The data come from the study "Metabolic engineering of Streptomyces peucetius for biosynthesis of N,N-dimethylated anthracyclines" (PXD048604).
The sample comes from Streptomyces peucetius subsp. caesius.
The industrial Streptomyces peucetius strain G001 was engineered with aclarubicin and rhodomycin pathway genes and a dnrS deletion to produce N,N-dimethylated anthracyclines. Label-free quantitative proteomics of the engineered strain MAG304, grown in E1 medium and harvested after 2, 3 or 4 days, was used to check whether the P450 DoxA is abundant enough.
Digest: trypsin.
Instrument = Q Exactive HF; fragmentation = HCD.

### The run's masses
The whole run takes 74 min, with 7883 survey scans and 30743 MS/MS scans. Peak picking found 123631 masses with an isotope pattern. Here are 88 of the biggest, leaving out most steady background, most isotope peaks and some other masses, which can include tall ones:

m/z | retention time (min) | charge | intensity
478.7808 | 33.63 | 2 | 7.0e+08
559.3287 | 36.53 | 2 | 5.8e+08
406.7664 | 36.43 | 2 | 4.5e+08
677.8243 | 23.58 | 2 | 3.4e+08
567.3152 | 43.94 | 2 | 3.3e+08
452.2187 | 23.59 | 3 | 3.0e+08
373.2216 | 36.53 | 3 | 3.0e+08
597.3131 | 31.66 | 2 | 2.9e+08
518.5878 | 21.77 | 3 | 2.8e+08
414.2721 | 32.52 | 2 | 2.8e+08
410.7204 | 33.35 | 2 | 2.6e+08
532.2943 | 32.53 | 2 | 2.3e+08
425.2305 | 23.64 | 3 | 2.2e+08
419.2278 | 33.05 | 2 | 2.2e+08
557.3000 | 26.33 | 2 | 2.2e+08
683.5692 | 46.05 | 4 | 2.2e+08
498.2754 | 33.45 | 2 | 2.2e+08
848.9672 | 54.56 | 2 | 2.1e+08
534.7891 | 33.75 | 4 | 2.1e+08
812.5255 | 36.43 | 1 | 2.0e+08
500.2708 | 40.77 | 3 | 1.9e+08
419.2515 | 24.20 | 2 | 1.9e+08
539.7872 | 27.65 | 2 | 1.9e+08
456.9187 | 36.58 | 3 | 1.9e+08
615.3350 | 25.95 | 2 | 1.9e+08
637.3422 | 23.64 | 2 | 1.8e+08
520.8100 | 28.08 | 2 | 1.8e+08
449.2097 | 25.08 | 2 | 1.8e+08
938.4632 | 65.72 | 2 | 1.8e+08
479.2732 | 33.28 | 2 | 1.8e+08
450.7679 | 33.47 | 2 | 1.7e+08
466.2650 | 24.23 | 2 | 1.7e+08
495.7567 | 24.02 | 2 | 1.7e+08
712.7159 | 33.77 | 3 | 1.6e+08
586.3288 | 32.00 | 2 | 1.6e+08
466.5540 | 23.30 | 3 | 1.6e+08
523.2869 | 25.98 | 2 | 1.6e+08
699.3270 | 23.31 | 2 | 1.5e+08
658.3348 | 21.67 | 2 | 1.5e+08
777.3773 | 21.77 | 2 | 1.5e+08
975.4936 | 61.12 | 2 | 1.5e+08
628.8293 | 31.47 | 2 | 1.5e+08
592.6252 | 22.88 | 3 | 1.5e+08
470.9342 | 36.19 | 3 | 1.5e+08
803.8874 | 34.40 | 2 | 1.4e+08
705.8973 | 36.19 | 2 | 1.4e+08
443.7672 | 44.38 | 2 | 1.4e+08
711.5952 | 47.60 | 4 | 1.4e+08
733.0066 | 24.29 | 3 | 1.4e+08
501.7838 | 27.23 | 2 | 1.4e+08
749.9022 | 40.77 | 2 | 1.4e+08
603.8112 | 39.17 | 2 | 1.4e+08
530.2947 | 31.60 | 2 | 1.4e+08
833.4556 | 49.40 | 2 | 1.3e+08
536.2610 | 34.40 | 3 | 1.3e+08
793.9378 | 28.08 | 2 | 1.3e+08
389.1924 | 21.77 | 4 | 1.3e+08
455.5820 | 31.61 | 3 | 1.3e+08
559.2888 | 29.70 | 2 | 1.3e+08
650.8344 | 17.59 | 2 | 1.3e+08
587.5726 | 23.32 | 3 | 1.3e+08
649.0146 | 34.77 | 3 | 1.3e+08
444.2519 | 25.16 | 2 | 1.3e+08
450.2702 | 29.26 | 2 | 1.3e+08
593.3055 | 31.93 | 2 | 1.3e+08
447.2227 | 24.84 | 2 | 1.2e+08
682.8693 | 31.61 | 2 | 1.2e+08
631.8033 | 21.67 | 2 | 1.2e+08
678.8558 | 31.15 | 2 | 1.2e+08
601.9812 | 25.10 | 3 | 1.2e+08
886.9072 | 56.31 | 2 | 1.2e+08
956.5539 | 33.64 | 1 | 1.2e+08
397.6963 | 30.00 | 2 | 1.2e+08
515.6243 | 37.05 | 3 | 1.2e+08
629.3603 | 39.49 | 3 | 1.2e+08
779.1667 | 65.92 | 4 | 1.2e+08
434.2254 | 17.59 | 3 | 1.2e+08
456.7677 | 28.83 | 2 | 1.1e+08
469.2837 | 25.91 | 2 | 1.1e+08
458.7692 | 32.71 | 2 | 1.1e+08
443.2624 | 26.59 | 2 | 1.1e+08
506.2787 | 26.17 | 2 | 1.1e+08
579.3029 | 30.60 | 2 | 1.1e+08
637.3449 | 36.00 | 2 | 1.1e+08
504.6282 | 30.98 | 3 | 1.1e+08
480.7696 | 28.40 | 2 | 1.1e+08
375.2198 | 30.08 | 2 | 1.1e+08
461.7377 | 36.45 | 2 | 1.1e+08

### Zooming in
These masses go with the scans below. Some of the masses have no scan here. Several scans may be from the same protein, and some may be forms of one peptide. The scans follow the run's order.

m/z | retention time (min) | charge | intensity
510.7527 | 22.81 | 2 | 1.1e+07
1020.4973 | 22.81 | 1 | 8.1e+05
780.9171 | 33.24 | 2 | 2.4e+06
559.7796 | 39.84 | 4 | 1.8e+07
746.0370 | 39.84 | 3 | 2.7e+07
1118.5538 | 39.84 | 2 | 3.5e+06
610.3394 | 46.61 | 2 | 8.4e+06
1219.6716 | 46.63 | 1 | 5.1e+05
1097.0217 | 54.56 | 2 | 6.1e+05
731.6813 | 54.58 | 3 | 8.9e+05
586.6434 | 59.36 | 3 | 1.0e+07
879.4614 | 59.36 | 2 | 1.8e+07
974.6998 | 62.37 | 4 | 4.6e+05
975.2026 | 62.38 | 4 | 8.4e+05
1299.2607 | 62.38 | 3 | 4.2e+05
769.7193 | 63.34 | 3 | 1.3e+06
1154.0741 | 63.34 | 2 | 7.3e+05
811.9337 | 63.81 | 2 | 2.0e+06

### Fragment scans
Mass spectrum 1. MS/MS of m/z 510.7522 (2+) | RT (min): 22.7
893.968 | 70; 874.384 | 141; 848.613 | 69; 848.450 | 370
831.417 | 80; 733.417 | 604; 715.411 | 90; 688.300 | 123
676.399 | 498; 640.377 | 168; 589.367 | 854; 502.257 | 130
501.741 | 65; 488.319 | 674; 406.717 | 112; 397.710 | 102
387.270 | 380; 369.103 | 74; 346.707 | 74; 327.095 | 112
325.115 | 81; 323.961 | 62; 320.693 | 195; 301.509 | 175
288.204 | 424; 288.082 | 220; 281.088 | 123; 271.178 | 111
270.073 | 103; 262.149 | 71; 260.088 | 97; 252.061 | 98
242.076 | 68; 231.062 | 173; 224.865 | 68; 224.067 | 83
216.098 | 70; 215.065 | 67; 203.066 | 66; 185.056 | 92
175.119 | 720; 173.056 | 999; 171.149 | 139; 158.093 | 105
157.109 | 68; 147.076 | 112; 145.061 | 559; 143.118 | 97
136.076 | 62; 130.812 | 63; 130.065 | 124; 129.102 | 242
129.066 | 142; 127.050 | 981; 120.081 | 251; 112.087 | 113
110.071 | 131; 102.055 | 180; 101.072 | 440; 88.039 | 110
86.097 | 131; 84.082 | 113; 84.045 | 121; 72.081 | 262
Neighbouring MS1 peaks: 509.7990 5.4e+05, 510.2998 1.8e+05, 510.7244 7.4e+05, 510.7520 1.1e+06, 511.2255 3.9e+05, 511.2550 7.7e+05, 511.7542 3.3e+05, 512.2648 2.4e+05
Likeliest peptide: GDDGSTTVLR (prob. 99%)
Source protein: Isocitrate dehydrogenase [NADP] (OGH68_02870, A0ABY6I0M4)
Labelled peaks: [(72.081, "immonium V"), (86.097, "immonium L/I"), (88.039, "immonium D"), (112.087, "immonium R-NH3"), (145.061, "a2"), (157.109, "y1-H2O"), (158.093, "y1-NH3"), (173.056, "b2"), (175.119, "y1"), (203.066, "internal-DD-CO"), (231.062, "internal-DD"), (260.088, "a3"), (270.073, "b3-H2O"), (271.178, "y2-NH3"), (288.082, "b3"), (288.204, "y2"), (327.095, "b4-H2O"), (387.270, "y3"), (488.319, "y4"), (501.741, "precursor-H2O++"), (589.367, "y5"), (676.399, "y6"), (715.411, "y7-H2O"), (733.417, "y7"), (831.417, "y8-NH3"), (848.450, "y8")]

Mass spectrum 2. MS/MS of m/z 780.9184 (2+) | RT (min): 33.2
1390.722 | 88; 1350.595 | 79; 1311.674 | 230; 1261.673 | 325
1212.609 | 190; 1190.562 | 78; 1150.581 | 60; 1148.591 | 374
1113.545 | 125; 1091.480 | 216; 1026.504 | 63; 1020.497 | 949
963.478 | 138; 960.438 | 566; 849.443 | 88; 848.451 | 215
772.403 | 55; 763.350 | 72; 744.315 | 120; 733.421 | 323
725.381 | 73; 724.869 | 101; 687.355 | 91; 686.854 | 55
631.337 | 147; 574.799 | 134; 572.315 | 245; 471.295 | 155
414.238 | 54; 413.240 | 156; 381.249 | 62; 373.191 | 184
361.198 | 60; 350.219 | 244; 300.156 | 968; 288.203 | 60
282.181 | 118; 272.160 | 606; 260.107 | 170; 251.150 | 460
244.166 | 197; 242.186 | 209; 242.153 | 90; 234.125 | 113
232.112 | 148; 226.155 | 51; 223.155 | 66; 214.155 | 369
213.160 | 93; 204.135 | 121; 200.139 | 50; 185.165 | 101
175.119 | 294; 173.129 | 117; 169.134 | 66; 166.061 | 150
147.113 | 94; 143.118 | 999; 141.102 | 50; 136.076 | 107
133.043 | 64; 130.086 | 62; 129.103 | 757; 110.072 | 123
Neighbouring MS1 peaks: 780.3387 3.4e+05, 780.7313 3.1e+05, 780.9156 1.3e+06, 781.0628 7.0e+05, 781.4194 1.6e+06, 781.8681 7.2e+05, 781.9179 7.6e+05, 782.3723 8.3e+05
Against scan 1, this peptide measures about 540.33 Da heavier. Shared peaks include scan 1's y1, y2, y7 and y8.
Likeliest peptide: (+57.02)-IELKGDDGSTTVLR (prob. 80%)
Source protein: Isocitrate dehydrogenase [NADP] (OGH68_02870, A0ABY6I0M4), if the peptide is right
Labelled peaks: [(143.118, "a1"), (175.119, "y1"), (185.165, "internal-VL-CO"), (213.160, "internal-VL"), (242.186, "internal-LK"), (272.160, "a2"), (288.203, "y2"), (300.156, "b2"), (413.240, "b3"), (414.238, "internal-LKGD"), (471.295, "y4-NH3"), (574.799, "y11++"), (631.337, "y12++"), (686.854, "y13-H2O++"), (687.355, "y13-NH3++"), (733.421, "y7"), (772.403, "precursor-NH3++"), (848.451, "y8"), (963.478, "y9"), (1020.497, "y10"), (1148.591, "y11"), (1261.673, "y12"), (1390.722, "y13")]

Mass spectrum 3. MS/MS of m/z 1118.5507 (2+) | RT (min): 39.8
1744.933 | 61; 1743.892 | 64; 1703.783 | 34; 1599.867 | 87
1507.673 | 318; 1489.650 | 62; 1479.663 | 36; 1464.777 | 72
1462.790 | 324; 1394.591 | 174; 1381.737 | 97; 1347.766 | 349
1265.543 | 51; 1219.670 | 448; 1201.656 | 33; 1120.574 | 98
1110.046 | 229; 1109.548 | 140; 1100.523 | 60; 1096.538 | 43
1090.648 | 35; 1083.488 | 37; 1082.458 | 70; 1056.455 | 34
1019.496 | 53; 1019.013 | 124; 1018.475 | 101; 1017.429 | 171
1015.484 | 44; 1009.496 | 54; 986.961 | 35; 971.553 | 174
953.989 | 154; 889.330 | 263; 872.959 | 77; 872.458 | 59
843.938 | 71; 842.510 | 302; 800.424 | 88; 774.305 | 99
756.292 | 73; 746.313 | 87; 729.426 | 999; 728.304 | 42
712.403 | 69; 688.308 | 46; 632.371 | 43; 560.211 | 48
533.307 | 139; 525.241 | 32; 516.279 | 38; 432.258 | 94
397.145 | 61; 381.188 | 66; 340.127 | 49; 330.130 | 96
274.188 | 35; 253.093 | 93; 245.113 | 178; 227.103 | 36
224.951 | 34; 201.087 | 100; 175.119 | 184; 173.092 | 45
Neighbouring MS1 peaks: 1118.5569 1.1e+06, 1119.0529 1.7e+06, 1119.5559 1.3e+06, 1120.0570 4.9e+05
Likeliest peptide: AEEYGSHDKTFEIPVTGTVR (prob. 99%)
Source protein: Isocitrate dehydrogenase [NADP] (OGH68_02870, A0ABY6I0M4)
Labelled peaks: [(173.092, "a2"), (175.119, "y1"), (201.087, "b2"), (253.093, "internal-HD"), (274.188, "y2"), (330.130, "b3"), (340.127, "internal-SHD"), (381.188, "internal-HDK"), (397.145, "internal-GSHD"), (432.258, "y4"), (516.279, "y5-NH3"), (533.307, "y5"), (632.371, "y6"), (712.403, "y7-NH3"), (729.426, "y7"), (746.313, "a7"), (756.292, "b7-H2O"), (774.305, "b7"), (800.424, "y14++"), (842.510, "y8"), (843.938, "y15++"), (872.458, "y16++"), (872.959, "y16++ M+1"), (889.330, "b8"), (953.989, "y17++"), (971.553, "y9"), (1009.496, "y18-H2O++"), (1017.429, "b9"), (1109.548, "precursor-H2O++"), (1110.046, "precursor-NH3++"), (1201.656, "y11-H2O"), (1219.670, "y11"), (1265.543, "b11"), (1347.766, "y12"), (1394.591, "b12"), (1462.790, "y13"), (1489.650, "b13-H2O"), (1507.673, "b13"), (1599.867, "y14"), (1703.783, "b15"), (1743.892, "y16")]

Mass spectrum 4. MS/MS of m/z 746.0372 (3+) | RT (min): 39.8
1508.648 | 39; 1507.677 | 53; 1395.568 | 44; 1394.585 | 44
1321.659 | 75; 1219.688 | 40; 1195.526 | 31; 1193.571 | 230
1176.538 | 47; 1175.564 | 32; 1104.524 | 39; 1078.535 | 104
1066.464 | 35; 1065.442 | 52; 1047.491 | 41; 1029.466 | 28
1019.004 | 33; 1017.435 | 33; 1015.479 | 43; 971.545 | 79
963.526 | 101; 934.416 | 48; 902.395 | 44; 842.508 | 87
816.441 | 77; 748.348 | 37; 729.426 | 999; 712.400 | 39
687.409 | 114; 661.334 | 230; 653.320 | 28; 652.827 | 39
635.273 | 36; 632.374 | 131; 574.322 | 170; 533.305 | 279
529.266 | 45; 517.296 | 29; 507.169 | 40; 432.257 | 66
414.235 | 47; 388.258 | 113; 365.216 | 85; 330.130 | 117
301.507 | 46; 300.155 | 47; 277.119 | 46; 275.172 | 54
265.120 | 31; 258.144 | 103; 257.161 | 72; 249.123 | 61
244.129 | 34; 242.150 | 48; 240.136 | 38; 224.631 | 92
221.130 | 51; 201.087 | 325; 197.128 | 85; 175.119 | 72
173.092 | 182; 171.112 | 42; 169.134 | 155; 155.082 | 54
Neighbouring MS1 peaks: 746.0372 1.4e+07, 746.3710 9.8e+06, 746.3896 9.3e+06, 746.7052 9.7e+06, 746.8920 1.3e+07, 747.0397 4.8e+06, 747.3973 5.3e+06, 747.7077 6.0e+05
The same neutral mass as scan 3, at another charge and at about the same time. Shared peaks include scan 3's b13, y1, y4, y5, y6, y7, y8 and y9.
Likeliest peptide: AEEYGSHDKTFEIPVTGTVR (prob. 99%)
Source protein: Isocitrate dehydrogenase [NADP] (OGH68_02870, A0ABY6I0M4)
Labelled peaks: [(169.134, "internal-PV-CO"), (173.092, "a2"), (175.119, "y1"), (197.128, "internal-PV"), (201.087, "b2"), (221.130, "internal-TF-CO"), (240.136, "internal-VTG-H2O"), (244.129, "internal-DK"), (249.123, "internal-TF"), (257.161, "y2-NH3"), (258.144, "internal-VTG"), (277.119, "internal-FE"), (330.130, "b3"), (365.216, "y7++"), (432.257, "y4"), (533.305, "y5"), (632.374, "y6"), (712.400, "y7-NH3"), (729.426, "y7"), (842.508, "y8"), (971.545, "y9"), (1017.435, "b9"), (1394.585, "b12"), (1507.677, "b13")]

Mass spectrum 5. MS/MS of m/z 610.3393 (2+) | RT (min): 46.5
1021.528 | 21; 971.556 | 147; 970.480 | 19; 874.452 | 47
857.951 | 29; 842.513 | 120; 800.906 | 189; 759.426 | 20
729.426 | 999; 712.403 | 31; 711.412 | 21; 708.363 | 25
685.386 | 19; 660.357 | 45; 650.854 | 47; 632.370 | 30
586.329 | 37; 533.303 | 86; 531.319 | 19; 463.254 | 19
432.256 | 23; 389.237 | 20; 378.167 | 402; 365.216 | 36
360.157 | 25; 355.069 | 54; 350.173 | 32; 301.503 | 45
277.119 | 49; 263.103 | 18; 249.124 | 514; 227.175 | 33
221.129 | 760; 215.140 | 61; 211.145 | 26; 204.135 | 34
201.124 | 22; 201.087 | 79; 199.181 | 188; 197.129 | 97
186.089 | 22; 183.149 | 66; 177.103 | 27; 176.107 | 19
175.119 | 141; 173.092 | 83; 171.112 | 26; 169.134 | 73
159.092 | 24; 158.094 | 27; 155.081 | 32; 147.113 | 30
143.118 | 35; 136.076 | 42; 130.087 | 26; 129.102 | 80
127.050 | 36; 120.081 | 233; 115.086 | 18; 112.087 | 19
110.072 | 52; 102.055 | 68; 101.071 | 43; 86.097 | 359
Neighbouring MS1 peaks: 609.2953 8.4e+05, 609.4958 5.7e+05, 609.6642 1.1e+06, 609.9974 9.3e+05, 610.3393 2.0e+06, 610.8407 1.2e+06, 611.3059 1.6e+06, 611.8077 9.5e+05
Against scan 3, the neutral mass is about 1016.42 Da lighter. The peaks in common include scan 3's y1, y4, y5, y6, y7, y8 and y9. Moved by the same mass: scan 3's b11 to 249.124 (b2 here), b12 to 378.167 (b3 here).
Likeliest peptide: TFEIPVTGTVR (prob. 99%)
Source protein: Isocitrate dehydrogenase [NADP] (OGH68_02870, A0ABY6I0M4)
Labelled peaks: [(86.097, "immonium L/I"), (102.055, "immonium E"), (112.087, "immonium R-NH3"), (120.081, "immonium F"), (158.094, "y1-NH3"), (169.134, "internal-PV-CO"), (175.119, "y1"), (183.149, "internal-IP-CO"), (197.129, "internal-PV"), (201.124, "internal-VT"), (211.145, "internal-IP"), (221.129, "a2"), (249.124, "b2"), (277.119, "internal-FE"), (350.173, "a3"), (360.157, "b3-H2O"), (365.216, "y7++"), (378.167, "b3"), (432.256, "y4"), (533.303, "y5"), (632.370, "y6"), (711.412, "y7-H2O"), (712.403, "y7-NH3"), (729.426, "y7"), (842.513, "y8"), (971.556, "y9")]

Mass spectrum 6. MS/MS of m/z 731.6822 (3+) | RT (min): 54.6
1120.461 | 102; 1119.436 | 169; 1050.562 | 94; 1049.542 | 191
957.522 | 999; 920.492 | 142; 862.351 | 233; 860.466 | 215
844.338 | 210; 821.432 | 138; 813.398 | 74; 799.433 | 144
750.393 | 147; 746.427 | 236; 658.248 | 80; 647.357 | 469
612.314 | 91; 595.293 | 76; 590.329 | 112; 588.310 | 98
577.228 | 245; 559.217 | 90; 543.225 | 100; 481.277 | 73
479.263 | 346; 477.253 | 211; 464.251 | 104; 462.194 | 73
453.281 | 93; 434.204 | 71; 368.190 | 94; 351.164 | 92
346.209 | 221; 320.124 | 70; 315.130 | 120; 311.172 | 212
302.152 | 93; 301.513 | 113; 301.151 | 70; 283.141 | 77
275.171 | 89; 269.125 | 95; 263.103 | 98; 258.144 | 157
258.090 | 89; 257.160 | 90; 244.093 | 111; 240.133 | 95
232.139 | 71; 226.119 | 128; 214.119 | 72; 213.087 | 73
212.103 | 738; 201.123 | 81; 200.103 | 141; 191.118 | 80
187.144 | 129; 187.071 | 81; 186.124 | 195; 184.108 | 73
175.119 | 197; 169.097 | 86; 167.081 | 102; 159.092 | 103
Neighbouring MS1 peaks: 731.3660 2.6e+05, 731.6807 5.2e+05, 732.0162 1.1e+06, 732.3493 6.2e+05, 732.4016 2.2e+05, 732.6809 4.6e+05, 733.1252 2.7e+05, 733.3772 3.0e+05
Likeliest peptide: AN(+0.98)GAFDPSTMGSVPNVGLMAQK (prob. 98%)
Source protein: Isocitrate dehydrogenase [NADP] (OGH68_02870, A0ABY6I0M4)
Labelled peaks: [(184.108, "internal-PN-CO"), (186.124, "internal-NV-CO"), (187.071, "b2"), (200.103, "internal-AQ"), (212.103, "internal-PN"), (213.087, "internal-DP"), (214.119, "internal-NV"), (244.093, "b3"), (257.160, "y2-H2O"), (258.144, "y2-NH3"), (263.103, "internal-FD"), (275.171, "y2"), (302.152, "internal-GLM"), (311.172, "internal-VPN"), (315.130, "b4"), (346.209, "y3"), (368.190, "internal-PNVG"), (434.204, "a5"), (462.194, "b5"), (477.253, "y4"), (479.263, "y9++"), (481.277, "internal-PNVGL"), (559.217, "b6-H2O"), (577.228, "b6"), (590.329, "y5"), (612.314, "internal-PNVGLM"), (647.357, "y6"), (746.427, "y7"), (844.338, "b9-H2O"), (860.466, "y8"), (862.351, "b9"), (957.522, "y9"), (1119.436, "b12-H2O")]

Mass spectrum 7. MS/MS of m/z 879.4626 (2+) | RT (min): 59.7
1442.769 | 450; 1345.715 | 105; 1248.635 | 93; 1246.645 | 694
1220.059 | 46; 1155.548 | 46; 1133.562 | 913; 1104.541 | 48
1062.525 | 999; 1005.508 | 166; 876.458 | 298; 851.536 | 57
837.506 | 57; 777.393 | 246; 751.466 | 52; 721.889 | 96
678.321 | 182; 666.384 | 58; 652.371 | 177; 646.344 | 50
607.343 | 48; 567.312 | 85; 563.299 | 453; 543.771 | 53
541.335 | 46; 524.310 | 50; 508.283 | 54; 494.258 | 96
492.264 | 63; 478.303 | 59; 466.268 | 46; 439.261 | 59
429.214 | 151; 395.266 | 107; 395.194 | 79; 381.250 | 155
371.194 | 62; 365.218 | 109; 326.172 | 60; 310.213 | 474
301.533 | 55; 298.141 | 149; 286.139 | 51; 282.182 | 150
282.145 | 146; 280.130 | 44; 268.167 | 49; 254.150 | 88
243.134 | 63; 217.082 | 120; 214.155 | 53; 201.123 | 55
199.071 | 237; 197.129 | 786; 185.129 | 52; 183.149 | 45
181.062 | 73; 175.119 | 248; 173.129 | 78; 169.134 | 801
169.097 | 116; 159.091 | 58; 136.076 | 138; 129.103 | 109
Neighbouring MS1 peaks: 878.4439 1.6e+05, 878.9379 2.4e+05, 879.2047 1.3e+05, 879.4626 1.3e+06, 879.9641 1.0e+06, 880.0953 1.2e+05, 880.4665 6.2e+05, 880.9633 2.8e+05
Likeliest peptide: ESVPVLAGEVVDASVMR (prob. 99%)
Source protein: Isocitrate dehydrogenase [NADP] (OGH68_02870, A0ABY6I0M4)
Labelled peaks: [(169.134, "internal-VP-CO"), (175.119, "y1"), (185.129, "internal-LA"), (197.129, "internal-VP"), (199.071, "b2-H2O"), (217.082, "b2"), (286.139, "internal-GEV"), (298.141, "b3-H2O"), (310.213, "internal-PVL"), (371.194, "internal-LAGE"), (381.250, "internal-PVLA"), (395.194, "b4-H2O"), (492.264, "y4"), (494.258, "b5-H2O"), (563.299, "y5"), (567.312, "internal-PVLAGE"), (607.343, "b6-H2O"), (678.321, "y6"), (721.889, "y14++"), (777.393, "y7"), (876.458, "y8"), (1005.508, "y9"), (1062.525, "y10"), (1133.562, "y11"), (1246.645, "y12"), (1345.715, "y13"), (1442.769, "y14")]

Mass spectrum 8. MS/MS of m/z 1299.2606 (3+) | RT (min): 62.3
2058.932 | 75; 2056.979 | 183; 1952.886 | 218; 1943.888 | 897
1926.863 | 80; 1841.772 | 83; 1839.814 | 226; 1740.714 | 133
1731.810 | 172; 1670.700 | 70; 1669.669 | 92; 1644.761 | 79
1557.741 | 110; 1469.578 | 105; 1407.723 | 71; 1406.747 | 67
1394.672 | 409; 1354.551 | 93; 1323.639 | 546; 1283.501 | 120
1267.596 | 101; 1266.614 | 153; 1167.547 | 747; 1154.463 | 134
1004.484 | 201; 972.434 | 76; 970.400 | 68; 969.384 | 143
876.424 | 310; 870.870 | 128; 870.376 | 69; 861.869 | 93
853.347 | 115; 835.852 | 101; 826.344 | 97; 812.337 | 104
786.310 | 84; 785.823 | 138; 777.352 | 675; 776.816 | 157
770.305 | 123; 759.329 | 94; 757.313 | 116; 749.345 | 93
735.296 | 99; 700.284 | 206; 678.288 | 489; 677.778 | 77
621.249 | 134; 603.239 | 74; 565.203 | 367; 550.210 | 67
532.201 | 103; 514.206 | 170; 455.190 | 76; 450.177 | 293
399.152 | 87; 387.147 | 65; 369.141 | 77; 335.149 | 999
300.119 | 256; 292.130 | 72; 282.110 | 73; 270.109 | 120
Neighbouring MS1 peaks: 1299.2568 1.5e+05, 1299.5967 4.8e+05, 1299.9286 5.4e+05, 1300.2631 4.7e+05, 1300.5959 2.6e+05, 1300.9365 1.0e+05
Likeliest peptide: TSGHMWGPDGQEADTVAVLPDSSYAGVYQVVIDDC(+57.02)R (prob. 99%)
Source protein: Isocitrate dehydrogenase [NADP] (OGH68_02870, A0ABY6I0M4)
Labelled peaks: [(270.109, "internal-GPD"), (282.110, "internal-PDS-H2O"), (292.130, "internal-YQ"), (300.119, "internal-PDS"), (335.149, "y2"), (450.177, "y3"), (514.206, "b5"), (550.210, "internal-PDSSY"), (565.203, "y4"), (621.249, "internal-PDSSYA"), (677.778, "b13++"), (678.288, "y5"), (700.284, "b6"), (735.296, "b14++"), (757.313, "b7"), (776.816, "b15-H2O++"), (777.352, "y6"), (785.823, "b15++"), (826.344, "b16-H2O++"), (861.869, "b17-H2O++"), (870.870, "b17++"), (876.424, "y7"), (969.384, "b9"), (972.434, "y17++"), (1004.484, "y8"), (1154.463, "b11"), (1167.547, "y9"), (1266.614, "y10"), (1283.501, "b12"), (1323.639, "y11"), (1354.551, "b13"), (1394.672, "y12"), (1469.578, "b14"), (1557.741, "y13"), (1644.761, "y14"), (1669.669, "b16"), (1731.810, "y15"), (1740.714, "b17"), (1839.814, "b18"), (1926.863, "y17-NH3"), (1943.888, "y17"), (1952.886, "b19"), (2056.979, "y18")]

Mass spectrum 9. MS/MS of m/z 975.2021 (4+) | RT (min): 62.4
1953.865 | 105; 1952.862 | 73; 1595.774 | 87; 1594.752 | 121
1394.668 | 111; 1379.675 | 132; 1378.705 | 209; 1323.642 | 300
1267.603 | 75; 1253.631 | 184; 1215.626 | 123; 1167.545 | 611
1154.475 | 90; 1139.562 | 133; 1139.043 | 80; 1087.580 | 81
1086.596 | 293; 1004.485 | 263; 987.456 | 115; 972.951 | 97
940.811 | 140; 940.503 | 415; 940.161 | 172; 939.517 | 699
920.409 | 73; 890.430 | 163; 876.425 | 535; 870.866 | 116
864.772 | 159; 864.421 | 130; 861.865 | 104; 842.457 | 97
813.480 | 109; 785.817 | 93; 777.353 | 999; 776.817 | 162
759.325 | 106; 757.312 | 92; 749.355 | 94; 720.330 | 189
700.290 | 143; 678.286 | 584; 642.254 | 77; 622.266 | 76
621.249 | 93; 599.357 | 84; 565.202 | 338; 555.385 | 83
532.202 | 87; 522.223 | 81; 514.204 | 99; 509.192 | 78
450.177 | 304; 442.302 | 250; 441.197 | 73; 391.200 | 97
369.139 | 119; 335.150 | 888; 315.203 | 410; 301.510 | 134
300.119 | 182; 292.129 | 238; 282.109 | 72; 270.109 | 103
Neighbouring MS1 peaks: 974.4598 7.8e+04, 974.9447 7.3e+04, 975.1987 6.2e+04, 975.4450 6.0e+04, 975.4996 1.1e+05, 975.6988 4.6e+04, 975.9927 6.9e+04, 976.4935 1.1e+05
Likeliest peptide: TSGHMWGPDGQEADTVAVLPDSSYAGVYQVVIDDC(+57.02)R via the M+2 peak (prob. 99%)
Source protein: Isocitrate dehydrogenase [NADP] (OGH68_02870, A0ABY6I0M4)
Labelled peaks: [(270.109, "internal-GPD"), (282.109, "internal-PDS-H2O"), (292.129, "internal-YQ"), (300.119, "internal-PDS"), (335.150, "y2"), (391.200, "internal-VYQ"), (450.177, "y3"), (514.204, "b5"), (565.202, "y4"), (621.249, "internal-PDSSYA"), (642.254, "b12++"), (678.286, "y5"), (700.290, "b6"), (757.312, "b7"), (776.817, "b15-H2O++"), (777.353, "y6"), (785.817, "b15++"), (861.865, "b17-H2O++"), (870.866, "b17++"), (876.425, "y7"), (920.409, "b18++"), (987.456, "y8-NH3"), (1004.485, "y8"), (1154.475, "b11"), (1167.545, "y9"), (1323.642, "y11"), (1394.668, "y12"), (1952.862, "b19"), (1953.865, "b19 M+1")]

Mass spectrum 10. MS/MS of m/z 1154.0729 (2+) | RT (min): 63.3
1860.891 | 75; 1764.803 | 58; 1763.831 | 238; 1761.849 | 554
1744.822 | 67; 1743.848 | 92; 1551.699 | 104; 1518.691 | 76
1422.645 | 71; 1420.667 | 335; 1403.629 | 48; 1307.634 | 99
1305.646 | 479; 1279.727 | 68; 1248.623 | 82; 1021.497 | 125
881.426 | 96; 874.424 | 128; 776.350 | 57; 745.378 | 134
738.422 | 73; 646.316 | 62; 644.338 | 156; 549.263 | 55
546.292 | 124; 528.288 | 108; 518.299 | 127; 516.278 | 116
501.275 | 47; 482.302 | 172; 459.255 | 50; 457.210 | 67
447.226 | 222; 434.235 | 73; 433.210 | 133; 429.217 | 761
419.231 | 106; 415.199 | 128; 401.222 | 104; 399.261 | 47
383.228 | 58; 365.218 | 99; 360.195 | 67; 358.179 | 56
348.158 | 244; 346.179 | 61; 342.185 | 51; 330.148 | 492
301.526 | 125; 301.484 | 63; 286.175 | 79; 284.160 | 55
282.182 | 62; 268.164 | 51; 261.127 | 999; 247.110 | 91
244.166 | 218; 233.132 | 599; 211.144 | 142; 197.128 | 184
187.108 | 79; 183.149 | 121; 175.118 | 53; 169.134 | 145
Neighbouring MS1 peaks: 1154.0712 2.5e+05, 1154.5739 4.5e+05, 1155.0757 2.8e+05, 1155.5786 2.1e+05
Likeliest peptide: M(+15.99)LSVVPLMN(+0.98)GGGLFETGAGGSAPK (prob. 99%)
Source protein: Isocitrate dehydrogenase [NADP] (OGH68_02870, A0ABY6I0M4)
Labelled peaks: [(183.149, "internal-PL-CO"), (187.108, "internal-SV"), (197.128, "b2-CH4SO"), (211.144, "internal-PL"), (233.132, "a2"), (244.166, "y2"), (261.127, "b2"), (268.164, "internal-SVV-H2O"), (284.160, "b3-CH4SO"), (286.175, "internal-SVV"), (330.148, "b3-H2O"), (342.185, "internal-PLM"), (348.158, "b3"), (383.228, "b4-CH4SO"), (399.261, "internal-LSVV"), (419.231, "a4"), (429.217, "b4-H2O"), (447.226, "b4"), (457.210, "internal-PLMN(+0.98)"), (459.255, "y5"), (516.278, "y6"), (518.299, "a5"), (528.288, "b5-H2O"), (546.292, "b5"), (644.338, "y8"), (738.422, "b7-H2O"), (745.378, "y9"), (776.350, "y17++"), (874.424, "y10"), (881.426, "y19++"), (1021.497, "y11"), (1248.623, "y14"), (1305.646, "y15"), (1403.629, "y16-NH3"), (1420.667, "y16"), (1551.699, "y17"), (1743.848, "y19-H2O"), (1744.822, "y19-NH3"), (1761.849, "y19"), (1860.891, "y20")]

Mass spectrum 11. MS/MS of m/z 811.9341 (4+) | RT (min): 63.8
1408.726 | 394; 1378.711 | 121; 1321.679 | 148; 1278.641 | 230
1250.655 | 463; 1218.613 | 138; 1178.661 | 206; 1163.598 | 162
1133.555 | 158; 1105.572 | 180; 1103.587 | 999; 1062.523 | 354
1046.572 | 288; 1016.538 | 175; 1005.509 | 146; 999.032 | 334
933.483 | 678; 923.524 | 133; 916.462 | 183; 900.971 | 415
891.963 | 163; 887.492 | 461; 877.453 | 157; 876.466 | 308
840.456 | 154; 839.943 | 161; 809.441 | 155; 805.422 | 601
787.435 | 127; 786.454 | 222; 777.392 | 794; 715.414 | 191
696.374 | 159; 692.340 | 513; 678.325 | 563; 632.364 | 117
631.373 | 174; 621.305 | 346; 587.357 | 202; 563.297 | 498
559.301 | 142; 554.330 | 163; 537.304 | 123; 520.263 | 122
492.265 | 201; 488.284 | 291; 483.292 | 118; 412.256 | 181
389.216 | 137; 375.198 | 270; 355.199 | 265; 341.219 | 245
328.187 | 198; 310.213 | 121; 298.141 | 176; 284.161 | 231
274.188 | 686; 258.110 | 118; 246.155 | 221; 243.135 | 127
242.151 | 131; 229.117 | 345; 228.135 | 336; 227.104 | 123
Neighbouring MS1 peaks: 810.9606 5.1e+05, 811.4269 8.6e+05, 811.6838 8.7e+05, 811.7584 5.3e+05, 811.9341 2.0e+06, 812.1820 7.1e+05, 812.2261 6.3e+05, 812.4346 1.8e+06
Likeliest peptide: IELKGDDGSTTVLRESVPVLAGEVVDASVMR via the M+2 peak (prob. 90%)
Source protein: Isocitrate dehydrogenase [NADP] (OGH68_02870, A0ABY6I0M4)
Labelled peaks: [(242.151, "internal-LAG"), (243.135, "b2"), (258.110, "internal-AGE"), (284.161, "internal-SVP"), (310.213, "internal-PVL"), (328.187, "internal-EVV"), (341.219, "internal-VLAG"), (492.265, "y4"), (563.297, "y5"), (678.325, "y6"), (777.392, "y7"), (876.466, "y8"), (891.963, "b17-H2O++"), (900.971, "b17++"), (999.032, "b19++"), (1005.509, "y9"), (1046.572, "b20-H2O++"), (1062.523, "y10"), (1133.555, "y11")]

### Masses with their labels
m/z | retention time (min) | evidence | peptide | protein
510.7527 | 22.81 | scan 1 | GDDGSTTVLR | Isocitrate dehydrogenase [NADP] (A0ABY6I0M4)
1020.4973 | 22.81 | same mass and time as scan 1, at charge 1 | GDDGSTTVLR | Isocitrate dehydrogenase [NADP] (A0ABY6I0M4)
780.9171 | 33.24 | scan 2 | (+57.02)-IELKGDDGSTTVLR (uncertain) | Isocitrate dehydrogenase [NADP] (A0ABY6I0M4), if the peptide is right
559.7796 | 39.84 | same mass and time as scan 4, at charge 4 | AEEYGSHDKTFEIPVTGTVR | Isocitrate dehydrogenase [NADP] (A0ABY6I0M4)
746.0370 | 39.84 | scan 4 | AEEYGSHDKTFEIPVTGTVR | Isocitrate dehydrogenase [NADP] (A0ABY6I0M4)
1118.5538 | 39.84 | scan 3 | AEEYGSHDKTFEIPVTGTVR | Isocitrate dehydrogenase [NADP] (A0ABY6I0M4)
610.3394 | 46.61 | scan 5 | TFEIPVTGTVR | Isocitrate dehydrogenase [NADP] (A0ABY6I0M4)
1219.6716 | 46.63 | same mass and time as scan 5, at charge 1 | TFEIPVTGTVR | Isocitrate dehydrogenase [NADP] (A0ABY6I0M4)
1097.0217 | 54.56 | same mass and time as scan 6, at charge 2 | AN(+0.98)GAFDPSTMGSVPNVGLMAQK | Isocitrate dehydrogenase [NADP] (A0ABY6I0M4)
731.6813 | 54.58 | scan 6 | AN(+0.98)GAFDPSTMGSVPNVGLMAQK | Isocitrate dehydrogenase [NADP] (A0ABY6I0M4)
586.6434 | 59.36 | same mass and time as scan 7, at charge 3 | ESVPVLAGEVVDASVMR | Isocitrate dehydrogenase [NADP] (A0ABY6I0M4)
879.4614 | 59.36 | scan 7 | ESVPVLAGEVVDASVMR | Isocitrate dehydrogenase [NADP] (A0ABY6I0M4)
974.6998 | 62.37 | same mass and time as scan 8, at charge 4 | TSGHMWGPDGQEADTVAVLPDSSYAGVYQVVIDDC(+57.02)R | Isocitrate dehydrogenase [NADP] (A0ABY6I0M4)
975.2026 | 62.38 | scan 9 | TSGHMWGPDGQEADTVAVLPDSSYAGVYQVVIDDC(+57.02)R via the M+2 peak | Isocitrate dehydrogenase [NADP] (A0ABY6I0M4)
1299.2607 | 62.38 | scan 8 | TSGHMWGPDGQEADTVAVLPDSSYAGVYQVVIDDC(+57.02)R | Isocitrate dehydrogenase [NADP] (A0ABY6I0M4)
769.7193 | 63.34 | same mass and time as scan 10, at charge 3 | M(+15.99)LSVVPLMN(+0.98)GGGLFETGAGGSAPK | Isocitrate dehydrogenase [NADP] (A0ABY6I0M4)
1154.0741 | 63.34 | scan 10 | M(+15.99)LSVVPLMN(+0.98)GGGLFETGAGGSAPK | Isocitrate dehydrogenase [NADP] (A0ABY6I0M4)
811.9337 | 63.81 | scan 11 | IELKGDDGSTTVLRESVPVLAGEVVDASVMR via the M+2 peak | Isocitrate dehydrogenase [NADP] (A0ABY6I0M4)

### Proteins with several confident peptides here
- Scans 1, 3, 4, 5, 6, 7, 8, 9, 10 and 11: 8 peptides of Isocitrate dehydrogenase [NADP] (OGH68_02870, A0ABY6I0M4). These scans cover residues 198-228, 357-434 and 563-586 of its 739 residues. Scan 2 may belong here too.